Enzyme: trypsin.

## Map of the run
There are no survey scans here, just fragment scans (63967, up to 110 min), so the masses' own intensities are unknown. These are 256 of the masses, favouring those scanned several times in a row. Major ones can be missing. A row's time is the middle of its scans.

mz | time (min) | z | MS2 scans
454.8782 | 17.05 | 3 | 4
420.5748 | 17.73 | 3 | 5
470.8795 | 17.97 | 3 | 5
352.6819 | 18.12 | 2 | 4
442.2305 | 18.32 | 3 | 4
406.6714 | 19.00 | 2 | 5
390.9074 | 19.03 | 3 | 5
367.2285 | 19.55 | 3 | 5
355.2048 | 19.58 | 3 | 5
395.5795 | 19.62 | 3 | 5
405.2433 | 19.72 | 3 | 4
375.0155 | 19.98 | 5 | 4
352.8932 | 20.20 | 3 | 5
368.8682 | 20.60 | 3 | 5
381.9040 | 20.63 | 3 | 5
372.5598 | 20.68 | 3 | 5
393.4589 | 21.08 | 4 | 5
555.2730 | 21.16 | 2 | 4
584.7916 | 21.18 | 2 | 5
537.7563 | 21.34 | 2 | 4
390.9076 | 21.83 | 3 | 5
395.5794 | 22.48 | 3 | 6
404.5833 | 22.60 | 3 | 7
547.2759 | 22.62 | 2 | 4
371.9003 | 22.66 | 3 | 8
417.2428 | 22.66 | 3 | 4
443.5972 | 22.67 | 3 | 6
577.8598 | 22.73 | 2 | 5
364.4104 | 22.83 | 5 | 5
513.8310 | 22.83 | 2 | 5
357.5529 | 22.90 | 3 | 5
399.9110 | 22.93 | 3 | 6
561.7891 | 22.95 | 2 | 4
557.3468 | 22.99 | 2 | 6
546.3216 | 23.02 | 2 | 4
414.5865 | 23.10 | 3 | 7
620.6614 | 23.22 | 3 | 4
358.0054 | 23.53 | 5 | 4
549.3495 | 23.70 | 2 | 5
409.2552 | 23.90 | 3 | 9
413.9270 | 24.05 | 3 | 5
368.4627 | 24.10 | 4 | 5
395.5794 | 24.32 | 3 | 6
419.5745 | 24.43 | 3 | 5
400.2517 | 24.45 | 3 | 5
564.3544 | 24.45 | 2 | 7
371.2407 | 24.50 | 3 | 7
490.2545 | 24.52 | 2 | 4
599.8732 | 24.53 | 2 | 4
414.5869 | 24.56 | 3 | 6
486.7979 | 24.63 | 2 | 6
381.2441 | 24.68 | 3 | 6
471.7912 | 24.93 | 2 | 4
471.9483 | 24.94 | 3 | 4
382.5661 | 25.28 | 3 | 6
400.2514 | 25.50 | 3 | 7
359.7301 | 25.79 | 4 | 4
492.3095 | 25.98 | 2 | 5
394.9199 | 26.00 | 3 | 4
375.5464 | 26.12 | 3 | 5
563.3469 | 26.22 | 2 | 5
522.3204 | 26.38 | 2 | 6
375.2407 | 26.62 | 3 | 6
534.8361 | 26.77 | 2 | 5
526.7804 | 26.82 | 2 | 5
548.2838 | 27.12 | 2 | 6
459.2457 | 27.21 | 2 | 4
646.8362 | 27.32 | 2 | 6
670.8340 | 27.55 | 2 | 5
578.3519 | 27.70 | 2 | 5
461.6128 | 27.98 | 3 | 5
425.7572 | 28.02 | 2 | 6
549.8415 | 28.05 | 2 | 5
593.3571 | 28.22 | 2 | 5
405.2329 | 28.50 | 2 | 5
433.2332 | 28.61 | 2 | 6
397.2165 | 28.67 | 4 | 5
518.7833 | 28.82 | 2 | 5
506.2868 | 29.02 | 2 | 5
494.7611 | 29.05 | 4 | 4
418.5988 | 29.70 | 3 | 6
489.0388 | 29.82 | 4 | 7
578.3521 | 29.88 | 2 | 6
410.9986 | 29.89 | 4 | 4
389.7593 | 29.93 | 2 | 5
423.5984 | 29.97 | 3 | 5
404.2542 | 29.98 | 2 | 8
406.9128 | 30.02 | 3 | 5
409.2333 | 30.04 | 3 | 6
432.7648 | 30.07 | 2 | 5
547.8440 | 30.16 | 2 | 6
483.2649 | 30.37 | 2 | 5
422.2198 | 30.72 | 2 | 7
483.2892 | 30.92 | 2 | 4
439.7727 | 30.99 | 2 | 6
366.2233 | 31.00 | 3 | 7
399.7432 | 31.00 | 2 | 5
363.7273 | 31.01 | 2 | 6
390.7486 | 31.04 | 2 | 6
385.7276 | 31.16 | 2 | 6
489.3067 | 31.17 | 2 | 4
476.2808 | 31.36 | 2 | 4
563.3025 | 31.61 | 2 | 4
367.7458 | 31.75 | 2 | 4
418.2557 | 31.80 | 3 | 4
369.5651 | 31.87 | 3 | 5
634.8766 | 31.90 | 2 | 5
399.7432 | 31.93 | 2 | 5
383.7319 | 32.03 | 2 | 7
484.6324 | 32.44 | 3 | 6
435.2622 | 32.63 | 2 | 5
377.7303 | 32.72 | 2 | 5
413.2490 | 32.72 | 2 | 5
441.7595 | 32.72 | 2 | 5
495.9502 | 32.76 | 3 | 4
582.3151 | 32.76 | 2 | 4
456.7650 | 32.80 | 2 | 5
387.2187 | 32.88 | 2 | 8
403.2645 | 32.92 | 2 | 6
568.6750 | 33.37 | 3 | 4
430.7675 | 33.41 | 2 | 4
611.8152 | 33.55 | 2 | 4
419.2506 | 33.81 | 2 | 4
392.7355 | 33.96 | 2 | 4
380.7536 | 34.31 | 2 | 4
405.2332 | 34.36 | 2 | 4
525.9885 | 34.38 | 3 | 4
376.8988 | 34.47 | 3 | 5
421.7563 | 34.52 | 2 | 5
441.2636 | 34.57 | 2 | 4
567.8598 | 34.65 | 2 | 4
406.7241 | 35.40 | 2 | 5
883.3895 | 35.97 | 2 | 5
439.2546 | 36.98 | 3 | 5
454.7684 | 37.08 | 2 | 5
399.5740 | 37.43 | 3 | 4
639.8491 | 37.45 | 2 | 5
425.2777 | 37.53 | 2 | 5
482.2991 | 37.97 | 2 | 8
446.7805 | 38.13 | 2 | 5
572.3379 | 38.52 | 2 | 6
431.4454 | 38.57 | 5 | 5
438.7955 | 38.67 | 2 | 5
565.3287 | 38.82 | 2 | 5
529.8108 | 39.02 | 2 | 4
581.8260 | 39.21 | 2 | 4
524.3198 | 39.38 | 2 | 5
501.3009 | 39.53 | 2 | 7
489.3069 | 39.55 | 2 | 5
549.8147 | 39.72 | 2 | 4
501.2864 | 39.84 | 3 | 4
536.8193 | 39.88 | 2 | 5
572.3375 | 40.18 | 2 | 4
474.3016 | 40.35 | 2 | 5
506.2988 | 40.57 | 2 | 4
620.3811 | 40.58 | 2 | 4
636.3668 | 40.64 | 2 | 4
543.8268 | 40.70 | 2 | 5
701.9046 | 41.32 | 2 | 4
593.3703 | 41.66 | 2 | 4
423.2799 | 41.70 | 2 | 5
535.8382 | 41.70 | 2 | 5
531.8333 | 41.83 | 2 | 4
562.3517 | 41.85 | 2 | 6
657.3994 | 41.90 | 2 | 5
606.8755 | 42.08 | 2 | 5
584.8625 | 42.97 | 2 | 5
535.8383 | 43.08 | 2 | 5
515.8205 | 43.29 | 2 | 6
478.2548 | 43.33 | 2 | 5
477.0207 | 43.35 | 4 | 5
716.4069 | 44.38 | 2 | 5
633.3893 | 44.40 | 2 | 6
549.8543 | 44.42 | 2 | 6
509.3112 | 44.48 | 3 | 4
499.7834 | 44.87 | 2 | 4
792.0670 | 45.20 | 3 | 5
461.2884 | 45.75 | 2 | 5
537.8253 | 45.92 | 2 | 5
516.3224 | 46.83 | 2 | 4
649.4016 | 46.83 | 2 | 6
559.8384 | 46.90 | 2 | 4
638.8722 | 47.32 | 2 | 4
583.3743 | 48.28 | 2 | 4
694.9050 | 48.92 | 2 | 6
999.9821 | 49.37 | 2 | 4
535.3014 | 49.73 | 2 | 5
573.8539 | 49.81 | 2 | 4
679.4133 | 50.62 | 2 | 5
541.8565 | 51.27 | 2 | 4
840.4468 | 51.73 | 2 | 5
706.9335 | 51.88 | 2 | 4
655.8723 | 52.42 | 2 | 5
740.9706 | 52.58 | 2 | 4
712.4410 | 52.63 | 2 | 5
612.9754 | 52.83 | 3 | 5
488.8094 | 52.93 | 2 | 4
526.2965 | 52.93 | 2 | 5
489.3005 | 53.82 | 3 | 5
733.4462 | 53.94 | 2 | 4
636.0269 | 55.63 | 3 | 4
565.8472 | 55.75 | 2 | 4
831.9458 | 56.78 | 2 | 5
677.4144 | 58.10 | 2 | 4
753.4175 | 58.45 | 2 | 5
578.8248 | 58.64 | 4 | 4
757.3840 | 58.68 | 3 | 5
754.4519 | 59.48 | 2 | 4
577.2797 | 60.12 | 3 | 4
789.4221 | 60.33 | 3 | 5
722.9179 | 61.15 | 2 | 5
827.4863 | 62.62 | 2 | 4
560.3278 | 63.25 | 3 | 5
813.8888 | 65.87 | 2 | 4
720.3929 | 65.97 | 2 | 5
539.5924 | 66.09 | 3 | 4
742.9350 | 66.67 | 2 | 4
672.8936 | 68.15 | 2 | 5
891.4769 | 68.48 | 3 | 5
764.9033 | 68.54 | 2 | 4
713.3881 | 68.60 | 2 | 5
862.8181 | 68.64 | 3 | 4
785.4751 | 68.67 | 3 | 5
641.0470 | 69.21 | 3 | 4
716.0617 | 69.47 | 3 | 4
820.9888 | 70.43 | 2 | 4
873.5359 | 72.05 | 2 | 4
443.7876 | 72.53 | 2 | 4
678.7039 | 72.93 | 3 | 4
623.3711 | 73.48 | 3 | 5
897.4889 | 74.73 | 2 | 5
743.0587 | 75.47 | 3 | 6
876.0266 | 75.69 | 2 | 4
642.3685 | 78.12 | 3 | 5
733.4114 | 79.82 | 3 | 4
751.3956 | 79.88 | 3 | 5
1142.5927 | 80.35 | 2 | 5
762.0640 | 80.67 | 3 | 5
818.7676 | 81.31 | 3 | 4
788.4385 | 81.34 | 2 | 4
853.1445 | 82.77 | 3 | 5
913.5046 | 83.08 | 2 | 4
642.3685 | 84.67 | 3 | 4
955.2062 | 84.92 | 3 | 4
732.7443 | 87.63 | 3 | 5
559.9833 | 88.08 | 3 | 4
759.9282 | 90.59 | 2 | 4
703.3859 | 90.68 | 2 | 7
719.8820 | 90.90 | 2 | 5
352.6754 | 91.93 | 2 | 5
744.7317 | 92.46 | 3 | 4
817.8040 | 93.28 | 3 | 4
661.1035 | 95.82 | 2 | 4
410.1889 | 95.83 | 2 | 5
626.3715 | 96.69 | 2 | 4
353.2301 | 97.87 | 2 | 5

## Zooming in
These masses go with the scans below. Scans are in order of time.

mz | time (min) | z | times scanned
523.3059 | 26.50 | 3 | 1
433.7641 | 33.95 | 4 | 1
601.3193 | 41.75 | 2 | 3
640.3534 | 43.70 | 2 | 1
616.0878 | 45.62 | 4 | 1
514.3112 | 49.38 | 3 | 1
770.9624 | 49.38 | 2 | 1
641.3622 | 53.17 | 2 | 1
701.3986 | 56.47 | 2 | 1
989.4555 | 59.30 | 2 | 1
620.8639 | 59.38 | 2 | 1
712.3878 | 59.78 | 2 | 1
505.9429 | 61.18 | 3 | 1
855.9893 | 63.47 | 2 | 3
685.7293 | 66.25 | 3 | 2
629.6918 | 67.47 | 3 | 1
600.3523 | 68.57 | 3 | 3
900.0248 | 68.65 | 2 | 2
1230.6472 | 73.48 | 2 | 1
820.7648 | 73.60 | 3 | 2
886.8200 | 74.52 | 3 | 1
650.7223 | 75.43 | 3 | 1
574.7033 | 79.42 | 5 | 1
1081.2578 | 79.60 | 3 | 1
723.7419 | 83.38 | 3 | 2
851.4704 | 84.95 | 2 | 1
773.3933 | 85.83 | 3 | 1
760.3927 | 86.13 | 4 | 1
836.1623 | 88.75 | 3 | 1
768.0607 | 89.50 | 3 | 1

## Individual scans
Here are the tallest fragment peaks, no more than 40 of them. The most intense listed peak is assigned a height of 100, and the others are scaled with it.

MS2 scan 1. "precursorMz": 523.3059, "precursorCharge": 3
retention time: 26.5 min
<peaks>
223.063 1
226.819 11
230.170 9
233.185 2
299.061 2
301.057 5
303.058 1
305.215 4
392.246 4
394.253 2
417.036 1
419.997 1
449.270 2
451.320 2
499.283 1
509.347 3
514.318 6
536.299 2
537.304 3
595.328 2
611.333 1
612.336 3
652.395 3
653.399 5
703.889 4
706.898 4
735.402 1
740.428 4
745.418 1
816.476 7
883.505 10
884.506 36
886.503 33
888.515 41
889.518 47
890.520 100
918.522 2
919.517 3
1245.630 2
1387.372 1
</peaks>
Best hit: no confident match

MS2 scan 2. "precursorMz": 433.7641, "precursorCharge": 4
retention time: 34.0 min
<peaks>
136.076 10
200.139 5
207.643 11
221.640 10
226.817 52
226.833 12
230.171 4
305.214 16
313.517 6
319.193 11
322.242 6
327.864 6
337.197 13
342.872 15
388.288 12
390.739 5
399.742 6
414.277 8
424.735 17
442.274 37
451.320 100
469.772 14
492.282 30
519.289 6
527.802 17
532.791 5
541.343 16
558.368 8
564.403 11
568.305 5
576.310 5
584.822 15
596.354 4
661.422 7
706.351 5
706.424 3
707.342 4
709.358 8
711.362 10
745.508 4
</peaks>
Best hit: HVK(tmtpro)ENAANIK(tmtpro) (confidence 99%)
Interpreted peaks: 451.320 y1 | 564.403 y2 | 399.742 b4²⁺ | 492.282 b6²⁺ | 527.802 b7²⁺ | 584.822 b8²⁺ | 661.422 y3-NH3 | 390.739 b4-H2O²⁺ | 519.289 b7-NH3²⁺ | 576.310 b8-NH3²⁺ | 305.214 tag ion

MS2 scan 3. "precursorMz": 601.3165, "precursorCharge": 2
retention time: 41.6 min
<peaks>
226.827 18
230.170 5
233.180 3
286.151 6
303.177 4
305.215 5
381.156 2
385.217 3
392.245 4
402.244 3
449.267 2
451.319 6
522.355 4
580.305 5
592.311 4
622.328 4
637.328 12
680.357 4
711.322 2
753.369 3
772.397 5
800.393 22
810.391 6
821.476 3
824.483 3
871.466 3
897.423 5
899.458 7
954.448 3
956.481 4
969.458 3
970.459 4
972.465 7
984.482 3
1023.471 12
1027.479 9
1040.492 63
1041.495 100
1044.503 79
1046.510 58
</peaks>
Best hit: (tmtpro)-SGMGYVGAR (confidence 99%)
Interpreted peaks: 303.177 y3 | 402.244 y4 | 622.328 y6 | 753.369 y7 | 810.391 y8 | 392.245 b1 | 449.267 b2 | 580.305 b3 | 637.328 b4 | 800.393 b5 | 899.458 b6 | 956.481 b7 | 286.151 y3-NH3 | 385.217 y4-NH3 | 772.397 a5 | 871.466 a6 | 592.311 p-H2O²⁺ | 305.215 tag ion

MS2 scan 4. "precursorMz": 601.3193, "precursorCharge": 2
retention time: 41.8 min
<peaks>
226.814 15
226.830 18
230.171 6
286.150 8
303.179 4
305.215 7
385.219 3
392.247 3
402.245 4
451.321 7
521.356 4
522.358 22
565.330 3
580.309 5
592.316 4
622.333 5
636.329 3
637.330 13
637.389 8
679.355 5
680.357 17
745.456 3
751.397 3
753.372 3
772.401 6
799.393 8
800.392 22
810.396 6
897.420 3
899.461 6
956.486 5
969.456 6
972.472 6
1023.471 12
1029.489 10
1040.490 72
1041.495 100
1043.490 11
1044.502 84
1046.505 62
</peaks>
The same precursor as scan 3 and at about the same time. The peaks in common include scan 3's b5, b6, b7, y3, y4, y6, y7 and y8.
Best hit: (tmtpro)-SGMGYVGAR (confidence 99%)
Interpreted peaks: 303.179 y3 | 402.245 y4 | 622.333 y6 | 753.372 y7 | 810.396 y8 | 392.247 b1 | 580.309 b3 | 637.330 b4 | 800.392 b5 | 899.461 b6 | 956.486 b7 | 286.150 y3-NH3 | 385.219 y4-NH3 | 772.401 a5 | 592.316 p-H2O²⁺ | 305.215 tag ion

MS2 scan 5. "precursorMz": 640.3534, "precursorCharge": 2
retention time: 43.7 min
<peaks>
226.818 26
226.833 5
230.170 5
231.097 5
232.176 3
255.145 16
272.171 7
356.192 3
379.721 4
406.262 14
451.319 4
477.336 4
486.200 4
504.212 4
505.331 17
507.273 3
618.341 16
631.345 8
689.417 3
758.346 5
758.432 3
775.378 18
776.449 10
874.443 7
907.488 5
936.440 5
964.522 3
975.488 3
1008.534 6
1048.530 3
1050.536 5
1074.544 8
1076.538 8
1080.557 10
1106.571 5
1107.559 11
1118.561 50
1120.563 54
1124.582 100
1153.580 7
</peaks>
Best hit: (tmtpro)-TVPSSMTPR (confidence 99%)
Interpreted peaks: 272.171 y2 | 775.378 y7 | 874.443 y8 | 406.262 b1 | 505.331 b2 | 689.417 b4 | 776.449 b5 | 907.488 b6 | 1008.534 b7 | 255.145 y2-NH3 | 356.192 y3-NH3 | 758.346 y7-NH3 | 758.432 b5-H2O | 477.336 a2 | 631.345 p-H2O²⁺ | 504.212 internal PSSMT

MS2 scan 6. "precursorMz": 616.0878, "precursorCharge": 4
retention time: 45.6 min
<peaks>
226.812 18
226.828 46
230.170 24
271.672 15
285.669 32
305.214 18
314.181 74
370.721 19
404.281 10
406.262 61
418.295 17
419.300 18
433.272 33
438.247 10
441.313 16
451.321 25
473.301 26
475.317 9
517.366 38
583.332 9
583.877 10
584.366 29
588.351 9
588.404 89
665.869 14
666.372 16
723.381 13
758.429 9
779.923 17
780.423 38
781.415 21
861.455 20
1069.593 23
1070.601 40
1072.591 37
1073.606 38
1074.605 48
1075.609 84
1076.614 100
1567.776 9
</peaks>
Best hit: (tmtpro)-QHGLYIDGRPGPAQSEK(tmtpro) (confidence 90%)
Interpreted peaks: 451.321 y1 | 665.869 y10²⁺ | 723.381 y11²⁺ | 779.923 y12²⁺ | 861.455 y13²⁺ | 433.272 b1 | 285.669 b2²⁺ | 314.181 b3²⁺ | 370.721 b4²⁺ | 305.214 tag ion | 666.372 y10²⁺ 13C

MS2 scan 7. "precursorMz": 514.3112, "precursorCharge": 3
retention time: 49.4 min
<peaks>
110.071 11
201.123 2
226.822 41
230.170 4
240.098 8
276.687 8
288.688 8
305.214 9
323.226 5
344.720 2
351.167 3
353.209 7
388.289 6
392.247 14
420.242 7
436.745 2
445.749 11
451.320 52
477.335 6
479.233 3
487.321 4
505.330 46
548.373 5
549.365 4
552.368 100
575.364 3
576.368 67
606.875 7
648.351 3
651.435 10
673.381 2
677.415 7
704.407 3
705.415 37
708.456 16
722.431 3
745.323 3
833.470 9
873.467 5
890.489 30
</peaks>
Best hit: (tmtpro)-SLAEQGVTK(tmtpro) (confidence 99%)
Interpreted peaks: 451.320 y1 | 552.368 y2 | 276.687 y2²⁺ | 651.435 y3 | 708.456 y4 | 392.247 b1 | 505.330 b2 | 576.368 b3 | 705.415 b4 | 833.470 b5 | 890.489 b6 | 487.321 b2-H2O | 873.467 b6-NH3 | 477.335 a2 | 548.373 a3 | 677.415 a4 | 201.123 internal VT | 305.214 tag ion

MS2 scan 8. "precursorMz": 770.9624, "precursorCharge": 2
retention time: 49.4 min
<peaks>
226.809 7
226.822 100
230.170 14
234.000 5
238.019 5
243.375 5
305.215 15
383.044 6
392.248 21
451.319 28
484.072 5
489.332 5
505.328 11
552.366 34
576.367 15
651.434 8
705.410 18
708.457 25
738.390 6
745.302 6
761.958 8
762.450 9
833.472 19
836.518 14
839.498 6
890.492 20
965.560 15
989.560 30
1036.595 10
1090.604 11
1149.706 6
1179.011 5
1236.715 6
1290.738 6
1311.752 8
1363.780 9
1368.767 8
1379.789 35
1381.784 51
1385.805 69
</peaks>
The same neutral mass as scan 7, in a different charge state and at about the same time. Recurring here: that scan's b3, b4, b5, b6, y1, y2, y3 and y4.
Best hit: (tmtpro)-SLAEQGVTK(tmtpro) (confidence 99%)
Interpreted peaks: 451.319 y1 | 552.366 y2 | 651.434 y3 | 708.457 y4 | 836.518 y5 | 965.560 y6 | 1036.595 y7 | 392.248 b1 | 505.328 b2 | 576.367 b3 | 705.410 b4 | 833.472 b5 | 890.492 b6 | 989.560 b7 | 1090.604 b8 | 761.958 p-H2O²⁺ | 762.450 p-NH3²⁺ | 305.215 tag ion

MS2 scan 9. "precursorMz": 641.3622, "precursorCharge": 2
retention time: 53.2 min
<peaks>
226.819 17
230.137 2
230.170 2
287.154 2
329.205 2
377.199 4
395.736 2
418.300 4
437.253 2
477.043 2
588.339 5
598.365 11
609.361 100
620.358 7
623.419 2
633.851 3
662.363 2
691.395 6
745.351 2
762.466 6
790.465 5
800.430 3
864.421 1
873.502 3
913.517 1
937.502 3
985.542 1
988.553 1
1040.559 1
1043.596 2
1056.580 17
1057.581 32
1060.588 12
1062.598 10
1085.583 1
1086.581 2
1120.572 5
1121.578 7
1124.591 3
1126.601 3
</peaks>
Best hit: (tmtpro)-LSDAVM(ox)VAR (confidence 90%)
Interpreted peaks: 662.363 y6 | 864.421 y8 | 418.300 b1 | 620.358 b3 | 691.395 b4 | 790.465 b5 | 937.502 b6 | 598.365 y6-CH4SO | 800.430 y8-CH4SO | 873.502 b6-CH4SO | 762.466 a5 | 609.361 p-CH4SO²⁺

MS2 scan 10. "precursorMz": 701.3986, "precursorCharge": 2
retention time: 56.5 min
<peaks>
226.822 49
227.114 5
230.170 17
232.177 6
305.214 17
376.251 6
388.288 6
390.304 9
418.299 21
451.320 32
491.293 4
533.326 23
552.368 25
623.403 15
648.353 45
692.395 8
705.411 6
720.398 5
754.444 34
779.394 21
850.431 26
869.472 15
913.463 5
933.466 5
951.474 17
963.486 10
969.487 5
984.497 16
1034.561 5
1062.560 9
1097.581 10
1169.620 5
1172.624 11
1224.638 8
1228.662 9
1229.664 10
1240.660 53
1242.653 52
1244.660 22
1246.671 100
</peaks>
Best hit: (tmtpro)-ALTDMDK(tmtpro) (confidence 90%)
Interpreted peaks: 451.320 y1 | 913.463 y5 | 376.251 b1 | 705.411 b4 | 951.474 b6 | 933.466 b6-H2O | 692.395 p-H2O²⁺ | 305.214 tag ion

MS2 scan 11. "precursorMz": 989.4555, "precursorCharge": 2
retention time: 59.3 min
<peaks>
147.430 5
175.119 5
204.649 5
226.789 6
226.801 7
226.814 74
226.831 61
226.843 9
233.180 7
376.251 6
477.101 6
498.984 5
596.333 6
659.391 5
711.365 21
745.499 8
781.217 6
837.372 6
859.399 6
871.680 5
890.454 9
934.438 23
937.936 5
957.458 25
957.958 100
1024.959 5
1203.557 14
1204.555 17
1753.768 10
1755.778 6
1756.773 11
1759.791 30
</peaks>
Best hit: (tmtpro)-AGYDM(ox)WPGPYGSGGSR (confidence 90%)
Interpreted peaks: 175.119 y1 | 837.372 y9 | 934.438 y10 | 376.251 b1 | 596.333 b3 | 711.365 b4 | 1203.557 y12-CH4SO | 957.458 p-CH4SO²⁺ | 1204.555 y12-CH4SO 13C

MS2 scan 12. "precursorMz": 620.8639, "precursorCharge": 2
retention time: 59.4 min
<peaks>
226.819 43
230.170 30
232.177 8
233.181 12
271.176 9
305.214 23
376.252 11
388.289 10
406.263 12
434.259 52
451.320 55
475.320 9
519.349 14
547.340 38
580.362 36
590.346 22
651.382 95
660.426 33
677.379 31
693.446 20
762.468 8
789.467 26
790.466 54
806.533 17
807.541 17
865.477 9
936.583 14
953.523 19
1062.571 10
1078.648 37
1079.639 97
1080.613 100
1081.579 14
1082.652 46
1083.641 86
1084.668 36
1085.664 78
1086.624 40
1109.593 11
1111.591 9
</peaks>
Best hit: (tmtpro)-AVDSIYIR (confidence 99%)
Interpreted peaks: 651.382 y5 | 865.477 y7 | 376.252 b1 | 475.320 b2 | 590.346 b3 | 677.379 b4 | 790.466 b5 | 953.523 b6 | 271.176 y2-NH3 | 762.468 a5 | 305.214 tag ion

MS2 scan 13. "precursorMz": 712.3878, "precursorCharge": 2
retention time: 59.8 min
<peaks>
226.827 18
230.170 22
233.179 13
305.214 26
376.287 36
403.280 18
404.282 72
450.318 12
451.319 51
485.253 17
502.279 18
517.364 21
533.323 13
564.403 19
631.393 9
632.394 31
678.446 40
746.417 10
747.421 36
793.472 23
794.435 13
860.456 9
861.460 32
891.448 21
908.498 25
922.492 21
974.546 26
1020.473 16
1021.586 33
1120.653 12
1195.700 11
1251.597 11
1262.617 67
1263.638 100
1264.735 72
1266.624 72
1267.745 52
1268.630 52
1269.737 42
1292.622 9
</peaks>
Best hit: (tmtpro)-VEFNQPMVR (confidence 99%)
Interpreted peaks: 502.279 y4 | 891.448 y7 | 404.282 b1 | 533.323 b2 | 794.435 b4 | 922.492 b5 | 485.253 y4-NH3 | 376.287 a1 | 305.214 tag ion
Looks chimeric with: (tmtpro)-VIDDNLK(tmtpro) (2+, m/z 712.93): 451.319 y1 | 517.364 b2 | 564.403 y2 | 632.394 b3 | 678.446 y3 | 747.421 b4 | 793.472 y4 | 861.460 b5 | 908.498 y5 | 974.546 b6 | 1021.586 y6

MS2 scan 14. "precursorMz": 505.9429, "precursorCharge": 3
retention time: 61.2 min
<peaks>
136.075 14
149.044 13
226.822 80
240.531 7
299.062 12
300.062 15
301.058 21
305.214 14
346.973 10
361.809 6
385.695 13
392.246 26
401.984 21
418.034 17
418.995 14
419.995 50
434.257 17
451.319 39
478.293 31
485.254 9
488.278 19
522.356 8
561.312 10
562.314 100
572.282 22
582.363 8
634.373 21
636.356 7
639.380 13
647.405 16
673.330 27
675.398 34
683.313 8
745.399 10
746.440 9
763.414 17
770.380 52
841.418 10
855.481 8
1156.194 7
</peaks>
Best hit: (tmtpro)-EAGIAPTSFYR (confidence 99%)
Interpreted peaks: 485.254 y3 | 572.282 y4 | 673.330 y5 | 770.380 y6 | 385.695 y6²⁺ | 841.418 y7 | 434.257 b1 | 562.314 b3 | 675.398 b4 | 746.440 b5 | 647.405 a4 | 136.075 immonium Y | 305.214 tag ion

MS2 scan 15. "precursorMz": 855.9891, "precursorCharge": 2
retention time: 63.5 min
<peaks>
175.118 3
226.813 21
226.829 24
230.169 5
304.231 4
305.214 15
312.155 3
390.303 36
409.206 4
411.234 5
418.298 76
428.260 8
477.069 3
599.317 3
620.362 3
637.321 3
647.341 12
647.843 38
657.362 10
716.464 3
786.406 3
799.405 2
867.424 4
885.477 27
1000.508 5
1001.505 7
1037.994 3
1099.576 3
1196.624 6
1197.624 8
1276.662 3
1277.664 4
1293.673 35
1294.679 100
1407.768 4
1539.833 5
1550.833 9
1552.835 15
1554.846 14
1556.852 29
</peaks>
Best hit: (tmtpro)-LPPVDVETQPGVR (confidence 99%)
Interpreted peaks: 175.118 y1 | 428.260 y4 | 657.362 y6 | 786.406 y7 | 885.477 y8 | 1000.508 y9 | 1099.576 y10 | 1196.624 y11 | 1293.673 y12 | 647.341 y12²⁺ | 418.298 b1 | 411.234 y4-NH3 | 1276.662 y12-NH3 | 390.303 a1 | 312.155 internal PVD | 409.206 internal PPVD | 637.321 internal PPVDVE | 305.214 tag ion | 1197.624 y11 13C | 1277.664 y12-NH3 13C

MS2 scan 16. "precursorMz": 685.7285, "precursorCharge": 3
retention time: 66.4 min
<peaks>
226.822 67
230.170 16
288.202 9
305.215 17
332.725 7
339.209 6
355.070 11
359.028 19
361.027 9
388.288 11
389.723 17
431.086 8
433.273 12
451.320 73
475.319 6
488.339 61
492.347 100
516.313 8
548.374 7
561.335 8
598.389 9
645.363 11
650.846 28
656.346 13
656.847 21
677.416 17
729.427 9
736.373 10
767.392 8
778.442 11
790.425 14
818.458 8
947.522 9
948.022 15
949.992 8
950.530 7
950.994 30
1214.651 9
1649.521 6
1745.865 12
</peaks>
Best hit: none found

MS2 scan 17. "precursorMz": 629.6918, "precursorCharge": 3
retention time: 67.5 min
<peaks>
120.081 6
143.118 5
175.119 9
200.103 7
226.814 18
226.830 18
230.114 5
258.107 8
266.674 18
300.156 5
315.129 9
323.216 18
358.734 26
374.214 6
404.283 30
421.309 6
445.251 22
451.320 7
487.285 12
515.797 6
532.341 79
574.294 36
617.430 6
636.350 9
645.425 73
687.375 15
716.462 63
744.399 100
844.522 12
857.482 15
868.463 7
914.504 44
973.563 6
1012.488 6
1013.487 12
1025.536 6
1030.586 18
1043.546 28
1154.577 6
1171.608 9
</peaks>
Best hit: (tmtpro)-VQLAQEGLGIEAQAR (confidence 99%)
Interpreted peaks: 175.119 y1 | 374.214 y3 | 445.251 y4 | 574.294 y5 | 687.375 y6 | 744.399 y7 | 857.482 y8 | 914.504 y9 | 1043.546 y10 | 1171.608 y11 | 404.283 b1 | 532.341 b2 | 645.425 b3 | 716.462 b4 | 844.522 b5 | 973.563 b6 | 1030.586 b7 | 1025.536 y10-H2O | 1154.577 y11-NH3 | 617.430 a3 | 200.103 internal AQ | 230.114 internal QE-CO | 258.107 internal QE | 300.156 internal EGL | 315.129 internal QEG

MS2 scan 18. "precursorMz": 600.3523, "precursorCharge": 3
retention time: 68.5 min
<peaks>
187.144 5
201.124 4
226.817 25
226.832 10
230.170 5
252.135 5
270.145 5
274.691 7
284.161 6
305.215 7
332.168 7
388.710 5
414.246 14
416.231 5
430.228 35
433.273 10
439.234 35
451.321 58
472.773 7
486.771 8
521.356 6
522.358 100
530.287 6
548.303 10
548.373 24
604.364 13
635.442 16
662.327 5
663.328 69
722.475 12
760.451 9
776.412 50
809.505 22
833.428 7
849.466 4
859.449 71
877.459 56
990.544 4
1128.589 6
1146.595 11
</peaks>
Best hit: (tmtpro)-QDDLTISSLAK(tmtpro) (confidence 99%)
Interpreted peaks: 451.321 y1 | 522.358 y2 | 635.442 y3 | 722.475 y4 | 809.505 y5 | 433.273 b1 | 548.303 b2 | 663.328 b3 | 776.412 b4 | 877.459 b5 | 990.544 b6 | 530.287 b2-H2O | 859.449 b5-H2O | 1146.595 b8-H2O | 849.466 a5 | 201.124 internal IS | 305.215 tag ion

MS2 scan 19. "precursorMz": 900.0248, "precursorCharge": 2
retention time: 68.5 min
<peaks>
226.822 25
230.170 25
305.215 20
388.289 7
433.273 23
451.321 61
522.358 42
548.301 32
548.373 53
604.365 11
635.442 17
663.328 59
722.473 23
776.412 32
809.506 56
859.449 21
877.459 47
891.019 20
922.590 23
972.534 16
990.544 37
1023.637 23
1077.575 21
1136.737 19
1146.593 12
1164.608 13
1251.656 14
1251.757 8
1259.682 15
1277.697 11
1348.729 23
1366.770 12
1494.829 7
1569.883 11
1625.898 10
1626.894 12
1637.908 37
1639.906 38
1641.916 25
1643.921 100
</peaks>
The same neutral mass as scan 18, in a different charge state and at about the same time. Shared peaks include that scan's b4, b5, b6, y1, y2, y3, y4 and y5.
Best hit: (tmtpro)-QDDLTISSLAK(tmtpro) (confidence 99%)
Interpreted peaks: 451.321 y1 | 522.358 y2 | 635.442 y3 | 722.473 y4 | 809.506 y5 | 922.590 y6 | 1023.637 y7 | 1251.757 y9 | 1366.770 y10 | 433.273 b1 | 548.301 b2 | 663.328 b3 | 776.412 b4 | 877.459 b5 | 990.544 b6 | 1077.575 b7 | 1164.608 b8 | 1277.697 b9 | 1348.729 b10 | 859.449 b5-H2O | 972.534 b6-H2O | 1146.593 b8-H2O | 1259.682 b9-H2O | 891.019 p-H2O²⁺ | 305.215 tag ion

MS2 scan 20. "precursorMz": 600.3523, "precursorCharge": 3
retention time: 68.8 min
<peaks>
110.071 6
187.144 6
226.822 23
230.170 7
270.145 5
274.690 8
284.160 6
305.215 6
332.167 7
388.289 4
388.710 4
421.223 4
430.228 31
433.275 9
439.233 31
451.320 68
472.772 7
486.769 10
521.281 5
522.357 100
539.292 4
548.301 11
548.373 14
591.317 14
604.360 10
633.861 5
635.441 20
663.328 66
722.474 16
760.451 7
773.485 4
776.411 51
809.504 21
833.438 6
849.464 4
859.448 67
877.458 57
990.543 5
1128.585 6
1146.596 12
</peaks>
Same precursor as scan 18 and at about the same time. Recurring here: that scan's b4, b5, b6, y1, y2, y3, y4 and y5.
Best hit: (tmtpro)-QDDLTISSLAK(tmtpro) (confidence 99%)
Interpreted peaks: 451.320 y1 | 522.357 y2 | 635.441 y3 | 722.474 y4 | 809.504 y5 | 433.275 b1 | 548.301 b2 | 663.328 b3 | 776.411 b4 | 877.458 b5 | 990.543 b6 | 859.448 b5-H2O | 1146.596 b8-H2O | 849.464 a5 | 305.215 tag ion

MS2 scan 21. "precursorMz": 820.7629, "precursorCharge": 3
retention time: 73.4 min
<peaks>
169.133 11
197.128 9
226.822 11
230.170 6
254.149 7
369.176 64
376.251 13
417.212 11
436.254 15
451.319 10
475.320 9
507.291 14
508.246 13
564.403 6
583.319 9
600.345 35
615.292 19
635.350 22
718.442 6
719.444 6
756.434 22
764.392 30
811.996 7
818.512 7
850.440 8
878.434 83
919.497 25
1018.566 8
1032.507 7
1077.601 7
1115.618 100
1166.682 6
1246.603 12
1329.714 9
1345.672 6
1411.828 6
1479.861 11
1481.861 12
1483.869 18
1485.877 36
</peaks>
Best hit: (tmtpro)-MAQENPGVDVPVYGVPINTR (confidence 90%)
Interpreted peaks: 600.345 y5 | 756.434 y7 | 919.497 y8 | 1018.566 y9 | 1115.618 y10 | 1329.714 y12 | 436.254 b1 | 507.291 b2 | 635.350 b3 | 764.392 b4 | 878.434 b5 | 1032.507 b7 | 1246.603 b9 | 1345.672 b10 | 583.319 y5-NH3 | 850.440 a5 | 169.133 internal VP-CO | 197.128 internal VP | 254.149 internal PGV | 369.176 internal PGVD | 417.212 internal PVYG

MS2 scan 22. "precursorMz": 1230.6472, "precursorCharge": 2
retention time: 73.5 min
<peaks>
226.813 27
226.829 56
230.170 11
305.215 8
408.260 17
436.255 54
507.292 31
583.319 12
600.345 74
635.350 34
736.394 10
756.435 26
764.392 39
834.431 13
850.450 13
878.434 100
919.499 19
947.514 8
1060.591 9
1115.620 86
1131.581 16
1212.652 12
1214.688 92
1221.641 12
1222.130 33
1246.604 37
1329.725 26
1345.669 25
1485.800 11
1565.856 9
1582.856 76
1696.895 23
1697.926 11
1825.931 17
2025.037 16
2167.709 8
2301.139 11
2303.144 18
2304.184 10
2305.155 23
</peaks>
The same neutral mass as scan 21, in a different charge state and at about the same time. The peaks in common include scan 21's b5, b9, b10, y5, y7, y8, y10 and y12.
Best hit: (tmtpro)-MAQENPGVDVPVYGVPINTR (confidence 99%)
Interpreted peaks: 600.345 y5 | 756.435 y7 | 919.499 y8 | 1115.620 y10 | 1214.688 y11 | 1329.725 y12 | 1485.800 y14 | 1582.856 y15 | 1696.895 y16 | 1825.931 y17 | 2025.037 y19 | 436.255 b1 | 507.292 b2 | 635.350 b3 | 764.392 b4 | 878.434 b5 | 1131.581 b8 | 1246.604 b9 | 1345.669 b10 | 583.319 y5-NH3 | 408.260 a1 | 736.394 a4 | 1221.641 p-H2O²⁺ | 1222.130 p-NH3²⁺ | 305.215 tag ion

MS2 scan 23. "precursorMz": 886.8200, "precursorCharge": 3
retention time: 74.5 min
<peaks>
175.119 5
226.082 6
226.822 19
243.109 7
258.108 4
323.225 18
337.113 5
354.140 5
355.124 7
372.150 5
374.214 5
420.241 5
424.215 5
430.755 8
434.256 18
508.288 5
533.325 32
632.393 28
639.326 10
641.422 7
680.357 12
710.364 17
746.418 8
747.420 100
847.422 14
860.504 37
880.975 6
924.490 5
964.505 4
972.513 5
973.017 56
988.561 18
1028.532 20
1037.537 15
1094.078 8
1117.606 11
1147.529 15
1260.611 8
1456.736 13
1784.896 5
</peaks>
Best hit: (tmtpro)-DLAK(tmtpro)ETGTDEQ(deam)AMRLTLR selected as M+1 (confidence 35%); alternatively (tmtpro)-DLAK(tmtpro)ETGTDEQAMRLTLR selected as M+2 (confidence 25%)
Interpreted peaks under the best match: 175.119 y1 | 860.504 y7 | 430.755 y7²⁺ | 420.241 b1 | 533.325 b2

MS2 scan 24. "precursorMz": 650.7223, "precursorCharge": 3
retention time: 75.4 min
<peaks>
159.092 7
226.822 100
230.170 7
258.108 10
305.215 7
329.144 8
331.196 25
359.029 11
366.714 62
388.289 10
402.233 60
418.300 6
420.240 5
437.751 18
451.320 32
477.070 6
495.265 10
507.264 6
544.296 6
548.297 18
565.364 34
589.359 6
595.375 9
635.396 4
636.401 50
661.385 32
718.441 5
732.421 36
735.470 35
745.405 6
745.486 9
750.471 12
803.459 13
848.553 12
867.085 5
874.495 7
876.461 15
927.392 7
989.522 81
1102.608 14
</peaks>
Best hit: (tmtpro)-DQLAAADIIVANK(tmtpro) (confidence 99%)
Interpreted peaks: 451.320 y1 | 565.364 y2 | 636.401 y3 | 735.470 y4 | 848.553 y5 | 420.240 b1 | 548.297 b2 | 661.385 b3 | 732.421 b4 | 803.459 b5 | 874.495 b6 | 989.522 b7 | 1102.608 b8 | 718.441 y4-NH3 | 258.108 internal AAD | 329.144 internal AAAD | 305.215 tag ion

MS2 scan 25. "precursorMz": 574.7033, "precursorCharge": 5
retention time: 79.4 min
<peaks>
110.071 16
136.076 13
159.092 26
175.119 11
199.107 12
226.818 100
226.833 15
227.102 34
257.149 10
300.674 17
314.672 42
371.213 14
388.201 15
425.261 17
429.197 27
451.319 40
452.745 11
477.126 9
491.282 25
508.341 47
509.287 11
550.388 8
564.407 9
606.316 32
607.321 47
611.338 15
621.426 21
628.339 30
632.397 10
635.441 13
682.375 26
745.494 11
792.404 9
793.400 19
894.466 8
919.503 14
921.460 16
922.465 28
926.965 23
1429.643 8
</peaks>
Best hit: (tmtpro)-ADHIYLATDLDREGEAIAWHLR (confidence 90%)
Interpreted peaks: 175.119 y1 | 425.261 y3 | 611.338 y4 | 682.375 y5 | 926.965 y16²⁺ | 491.282 b2 | 628.339 b3 | 314.672 b3²⁺ | 371.213 b4²⁺ | 452.745 b5²⁺ | 509.287 b6²⁺ | 110.071 immonium H | 136.076 immonium Y | 159.092 immonium W

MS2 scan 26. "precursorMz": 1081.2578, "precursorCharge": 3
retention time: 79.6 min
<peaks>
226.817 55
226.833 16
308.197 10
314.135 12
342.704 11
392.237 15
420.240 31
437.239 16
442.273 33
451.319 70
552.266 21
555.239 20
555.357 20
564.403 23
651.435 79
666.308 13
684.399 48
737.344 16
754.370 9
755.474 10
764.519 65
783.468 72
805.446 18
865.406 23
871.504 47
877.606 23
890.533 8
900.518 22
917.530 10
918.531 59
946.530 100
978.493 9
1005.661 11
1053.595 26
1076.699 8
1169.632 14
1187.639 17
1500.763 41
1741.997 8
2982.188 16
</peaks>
Best hit: (tmtpro)-HIEVYPGSPTDPPLEDNAQILSIK(tmtpro) (confidence 99%)
Interpreted peaks: 451.319 y1 | 564.403 y2 | 651.435 y3 | 764.519 y4 | 877.606 y5 | 1005.661 y6 | 1076.699 y7 | 1741.997 y13 | 871.504 y13²⁺ | 442.273 b1 | 555.357 b2 | 684.399 b3 | 342.704 b3²⁺ | 783.468 b4 | 392.237 b4²⁺ | 946.530 b5 | 1187.639 b8 | 1500.763 b11 | 1169.632 b8-H2O | 755.474 a4 | 918.531 a5 | 308.197 internal PPL | 314.135 internal PTD | 437.239 internal PPLE | 552.266 internal PPLED | 555.239 internal PGSPTD | 666.308 internal PPLEDN

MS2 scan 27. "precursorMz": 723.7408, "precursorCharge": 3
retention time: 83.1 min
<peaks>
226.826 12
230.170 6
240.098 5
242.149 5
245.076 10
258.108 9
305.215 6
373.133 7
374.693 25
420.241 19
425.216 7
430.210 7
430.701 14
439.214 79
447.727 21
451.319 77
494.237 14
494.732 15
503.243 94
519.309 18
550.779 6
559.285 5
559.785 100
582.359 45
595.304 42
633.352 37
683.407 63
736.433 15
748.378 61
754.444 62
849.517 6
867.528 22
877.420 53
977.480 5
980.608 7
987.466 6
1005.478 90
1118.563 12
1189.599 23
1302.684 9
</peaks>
Best hit: (tmtpro)-DVNDEQLALIATMK(tmtpro) (confidence 99%)
Interpreted peaks: 451.319 y1 | 582.359 y2 | 683.407 y3 | 754.444 y4 | 867.528 y5 | 980.608 y6 | 420.241 b1 | 519.309 b2 | 633.352 b3 | 748.378 b4 | 877.420 b5 | 1005.478 b6 | 1118.563 b7 | 1189.599 b8 | 1302.684 b9 | 736.433 y4-H2O | 849.517 y5-H2O | 987.466 b6-H2O | 977.480 a6 | 240.098 internal EQ-H2O | 242.149 internal QL | 245.076 internal DE | 258.108 internal EQ | 373.133 internal DEQ | 305.215 tag ion

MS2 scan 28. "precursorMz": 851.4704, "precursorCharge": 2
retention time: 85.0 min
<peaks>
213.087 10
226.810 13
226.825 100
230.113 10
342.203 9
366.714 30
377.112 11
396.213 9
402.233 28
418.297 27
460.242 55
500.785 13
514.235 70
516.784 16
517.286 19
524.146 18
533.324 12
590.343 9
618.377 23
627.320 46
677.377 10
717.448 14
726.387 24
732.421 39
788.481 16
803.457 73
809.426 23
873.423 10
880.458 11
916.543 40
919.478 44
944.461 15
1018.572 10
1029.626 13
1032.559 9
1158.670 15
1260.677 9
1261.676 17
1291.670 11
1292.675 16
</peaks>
Best hit: (tmtpro)-IN(deam)GSNQILDVINP (confidence 90%)
Interpreted peaks: 230.113 y2 | 418.297 b1 | 533.324 b2 | 590.343 b3 | 677.377 b4 | 919.478 b6 | 1032.559 b7 | 1260.677 b9 | 213.087 y2-NH3

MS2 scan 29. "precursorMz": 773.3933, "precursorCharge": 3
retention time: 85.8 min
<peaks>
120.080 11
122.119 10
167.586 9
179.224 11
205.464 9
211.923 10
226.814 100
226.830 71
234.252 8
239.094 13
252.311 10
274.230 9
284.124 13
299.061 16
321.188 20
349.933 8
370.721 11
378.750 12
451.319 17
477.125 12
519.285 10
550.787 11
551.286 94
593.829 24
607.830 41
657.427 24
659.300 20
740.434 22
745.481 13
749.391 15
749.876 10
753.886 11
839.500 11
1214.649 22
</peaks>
Best hit: (tmtpro)-HQAVVM(ox)DLPEGLFDIENA (confidence 85%); alternatively (tmtpro)-HQAVVM(ox)DLPEGLFDLENA (confidence 5%)
Interpreted peaks under the best match: 321.188 b3²⁺ | 740.434 b4 | 370.721 b4²⁺ | 839.500 b5 | 551.286 b7²⁺ | 1214.649 b8 | 607.830 b8²⁺ | 749.391 b11²⁺ | 284.124 internal PEG | 659.300 internal PEGLFD | 120.080 immonium F

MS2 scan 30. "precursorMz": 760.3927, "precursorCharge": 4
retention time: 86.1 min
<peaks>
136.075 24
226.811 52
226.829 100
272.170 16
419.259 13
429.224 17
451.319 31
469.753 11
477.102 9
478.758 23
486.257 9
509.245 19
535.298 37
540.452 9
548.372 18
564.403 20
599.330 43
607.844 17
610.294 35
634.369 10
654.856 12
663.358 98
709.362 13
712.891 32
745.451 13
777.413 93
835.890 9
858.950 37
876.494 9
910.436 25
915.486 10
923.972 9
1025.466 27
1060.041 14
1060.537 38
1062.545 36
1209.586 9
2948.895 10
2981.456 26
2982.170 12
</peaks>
Best hit: (tmtpro)-DAQHTVLQQVEYLALDNSVTGYNR (confidence 99%)
Interpreted peaks: 509.245 y4 | 610.294 y5 | 709.362 y6 | 910.436 y8 | 1025.466 y9 | 1209.586 y11 | 429.224 b5²⁺ | 478.758 b6²⁺ | 535.298 b7²⁺ | 599.330 b8²⁺ | 663.358 b9²⁺ | 712.891 b10²⁺ | 777.413 b11²⁺ | 858.950 b12²⁺ | 915.486 b13²⁺ | 469.753 b6-H2O²⁺ | 136.075 immonium Y

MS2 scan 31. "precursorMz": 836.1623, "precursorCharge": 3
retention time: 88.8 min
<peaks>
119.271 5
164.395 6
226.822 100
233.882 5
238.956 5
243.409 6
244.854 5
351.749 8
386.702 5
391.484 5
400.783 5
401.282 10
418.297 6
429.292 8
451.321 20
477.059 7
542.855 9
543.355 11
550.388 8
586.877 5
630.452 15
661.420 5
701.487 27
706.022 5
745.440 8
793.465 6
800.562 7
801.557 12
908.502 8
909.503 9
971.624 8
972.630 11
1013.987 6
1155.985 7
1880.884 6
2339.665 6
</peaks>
Best hit: (tmtpro)-ILVAVGNISGIASVDDQVK(tmtpro) (confidence 99%)
Interpreted peaks: 451.321 y1 | 550.388 y2 | 793.465 y4 | 908.502 y5 | 418.297 b1 | 630.452 b3 | 701.487 b4 | 800.562 b5 | 971.624 b7 | 661.420 y3-NH3 | 909.503 y5 13C

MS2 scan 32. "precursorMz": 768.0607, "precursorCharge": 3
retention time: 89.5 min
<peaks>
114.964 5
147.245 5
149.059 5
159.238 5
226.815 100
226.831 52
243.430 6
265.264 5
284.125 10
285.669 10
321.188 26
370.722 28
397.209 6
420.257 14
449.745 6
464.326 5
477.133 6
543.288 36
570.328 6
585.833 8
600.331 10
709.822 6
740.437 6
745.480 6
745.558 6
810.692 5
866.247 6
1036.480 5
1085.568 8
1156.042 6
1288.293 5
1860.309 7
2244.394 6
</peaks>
Against scan 29, this peptide measures about 16.00 Da lighter. Recurring here: scan 29's b3²⁺, b4 and b4²⁺. Shifted by that mass, divided by the ion's charge: that scan's b7²⁺ to 543.288.
Best hit: (tmtpro)-HQAVVMDLPEGLFDIENA (confidence 85%); alternatively (tmtpro)-HQAVVMDLPEGLFDLENA (confidence 5%)
Interpreted peaks under the best match: 570.328 b2 | 285.669 b2²⁺ | 321.188 b3²⁺ | 740.437 b4 | 370.722 b4²⁺ | 420.257 b5²⁺ | 1085.568 b7 | 543.288 b7²⁺ | 284.125 internal PEG | 397.209 internal LPEG

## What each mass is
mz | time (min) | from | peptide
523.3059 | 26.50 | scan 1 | no label
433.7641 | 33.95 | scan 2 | HVK(tmtpro)ENAANIK(tmtpro)
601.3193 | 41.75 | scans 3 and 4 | (tmtpro)-SGMGYVGAR
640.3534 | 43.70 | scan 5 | (tmtpro)-TVPSSMTPR
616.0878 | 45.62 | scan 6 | (tmtpro)-QHGLYIDGRPGPAQSEK(tmtpro)
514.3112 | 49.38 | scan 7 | (tmtpro)-SLAEQGVTK(tmtpro)
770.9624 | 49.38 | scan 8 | (tmtpro)-SLAEQGVTK(tmtpro)
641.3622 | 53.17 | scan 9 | (tmtpro)-LSDAVM(ox)VAR
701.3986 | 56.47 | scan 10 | (tmtpro)-ALTDMDK(tmtpro)
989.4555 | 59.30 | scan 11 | (tmtpro)-AGYDM(ox)WPGPYGSGGSR
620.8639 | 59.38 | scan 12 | (tmtpro)-AVDSIYIR
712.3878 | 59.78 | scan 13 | (tmtpro)-VEFNQPMVR
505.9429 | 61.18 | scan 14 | (tmtpro)-EAGIAPTSFYR
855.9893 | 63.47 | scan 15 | (tmtpro)-LPPVDVETQPGVR
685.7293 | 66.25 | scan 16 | no label
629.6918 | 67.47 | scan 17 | (tmtpro)-VQLAQEGLGIEAQAR
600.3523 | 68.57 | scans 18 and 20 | (tmtpro)-QDDLTISSLAK(tmtpro)
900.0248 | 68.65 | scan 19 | (tmtpro)-QDDLTISSLAK(tmtpro)
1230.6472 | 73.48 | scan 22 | (tmtpro)-MAQENPGVDVPVYGVPINTR
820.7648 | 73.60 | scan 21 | (tmtpro)-MAQENPGVDVPVYGVPINTR
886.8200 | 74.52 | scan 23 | (tmtpro)-DLAK(tmtpro)ETGTDEQ(deam)AMRLTLR selected as M+1 (only a guess)
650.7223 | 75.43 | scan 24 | (tmtpro)-DQLAAADIIVANK(tmtpro)
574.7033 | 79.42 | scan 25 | (tmtpro)-ADHIYLATDLDREGEAIAWHLR
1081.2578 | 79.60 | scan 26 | (tmtpro)-HIEVYPGSPTDPPLEDNAQILSIK(tmtpro)
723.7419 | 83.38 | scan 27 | (tmtpro)-DVNDEQLALIATMK(tmtpro)
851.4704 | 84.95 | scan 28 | (tmtpro)-IN(deam)GSNQILDVINP
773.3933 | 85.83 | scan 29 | (tmtpro)-HQAVVM(ox)DLPEGLFDIENA
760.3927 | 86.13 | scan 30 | (tmtpro)-DAQHTVLQQVEYLALDNSVTGYNR
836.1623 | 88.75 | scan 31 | (tmtpro)-ILVAVGNISGIASVDDQVK(tmtpro)
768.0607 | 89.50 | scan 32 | (tmtpro)-HQAVVMDLPEGLFDIENA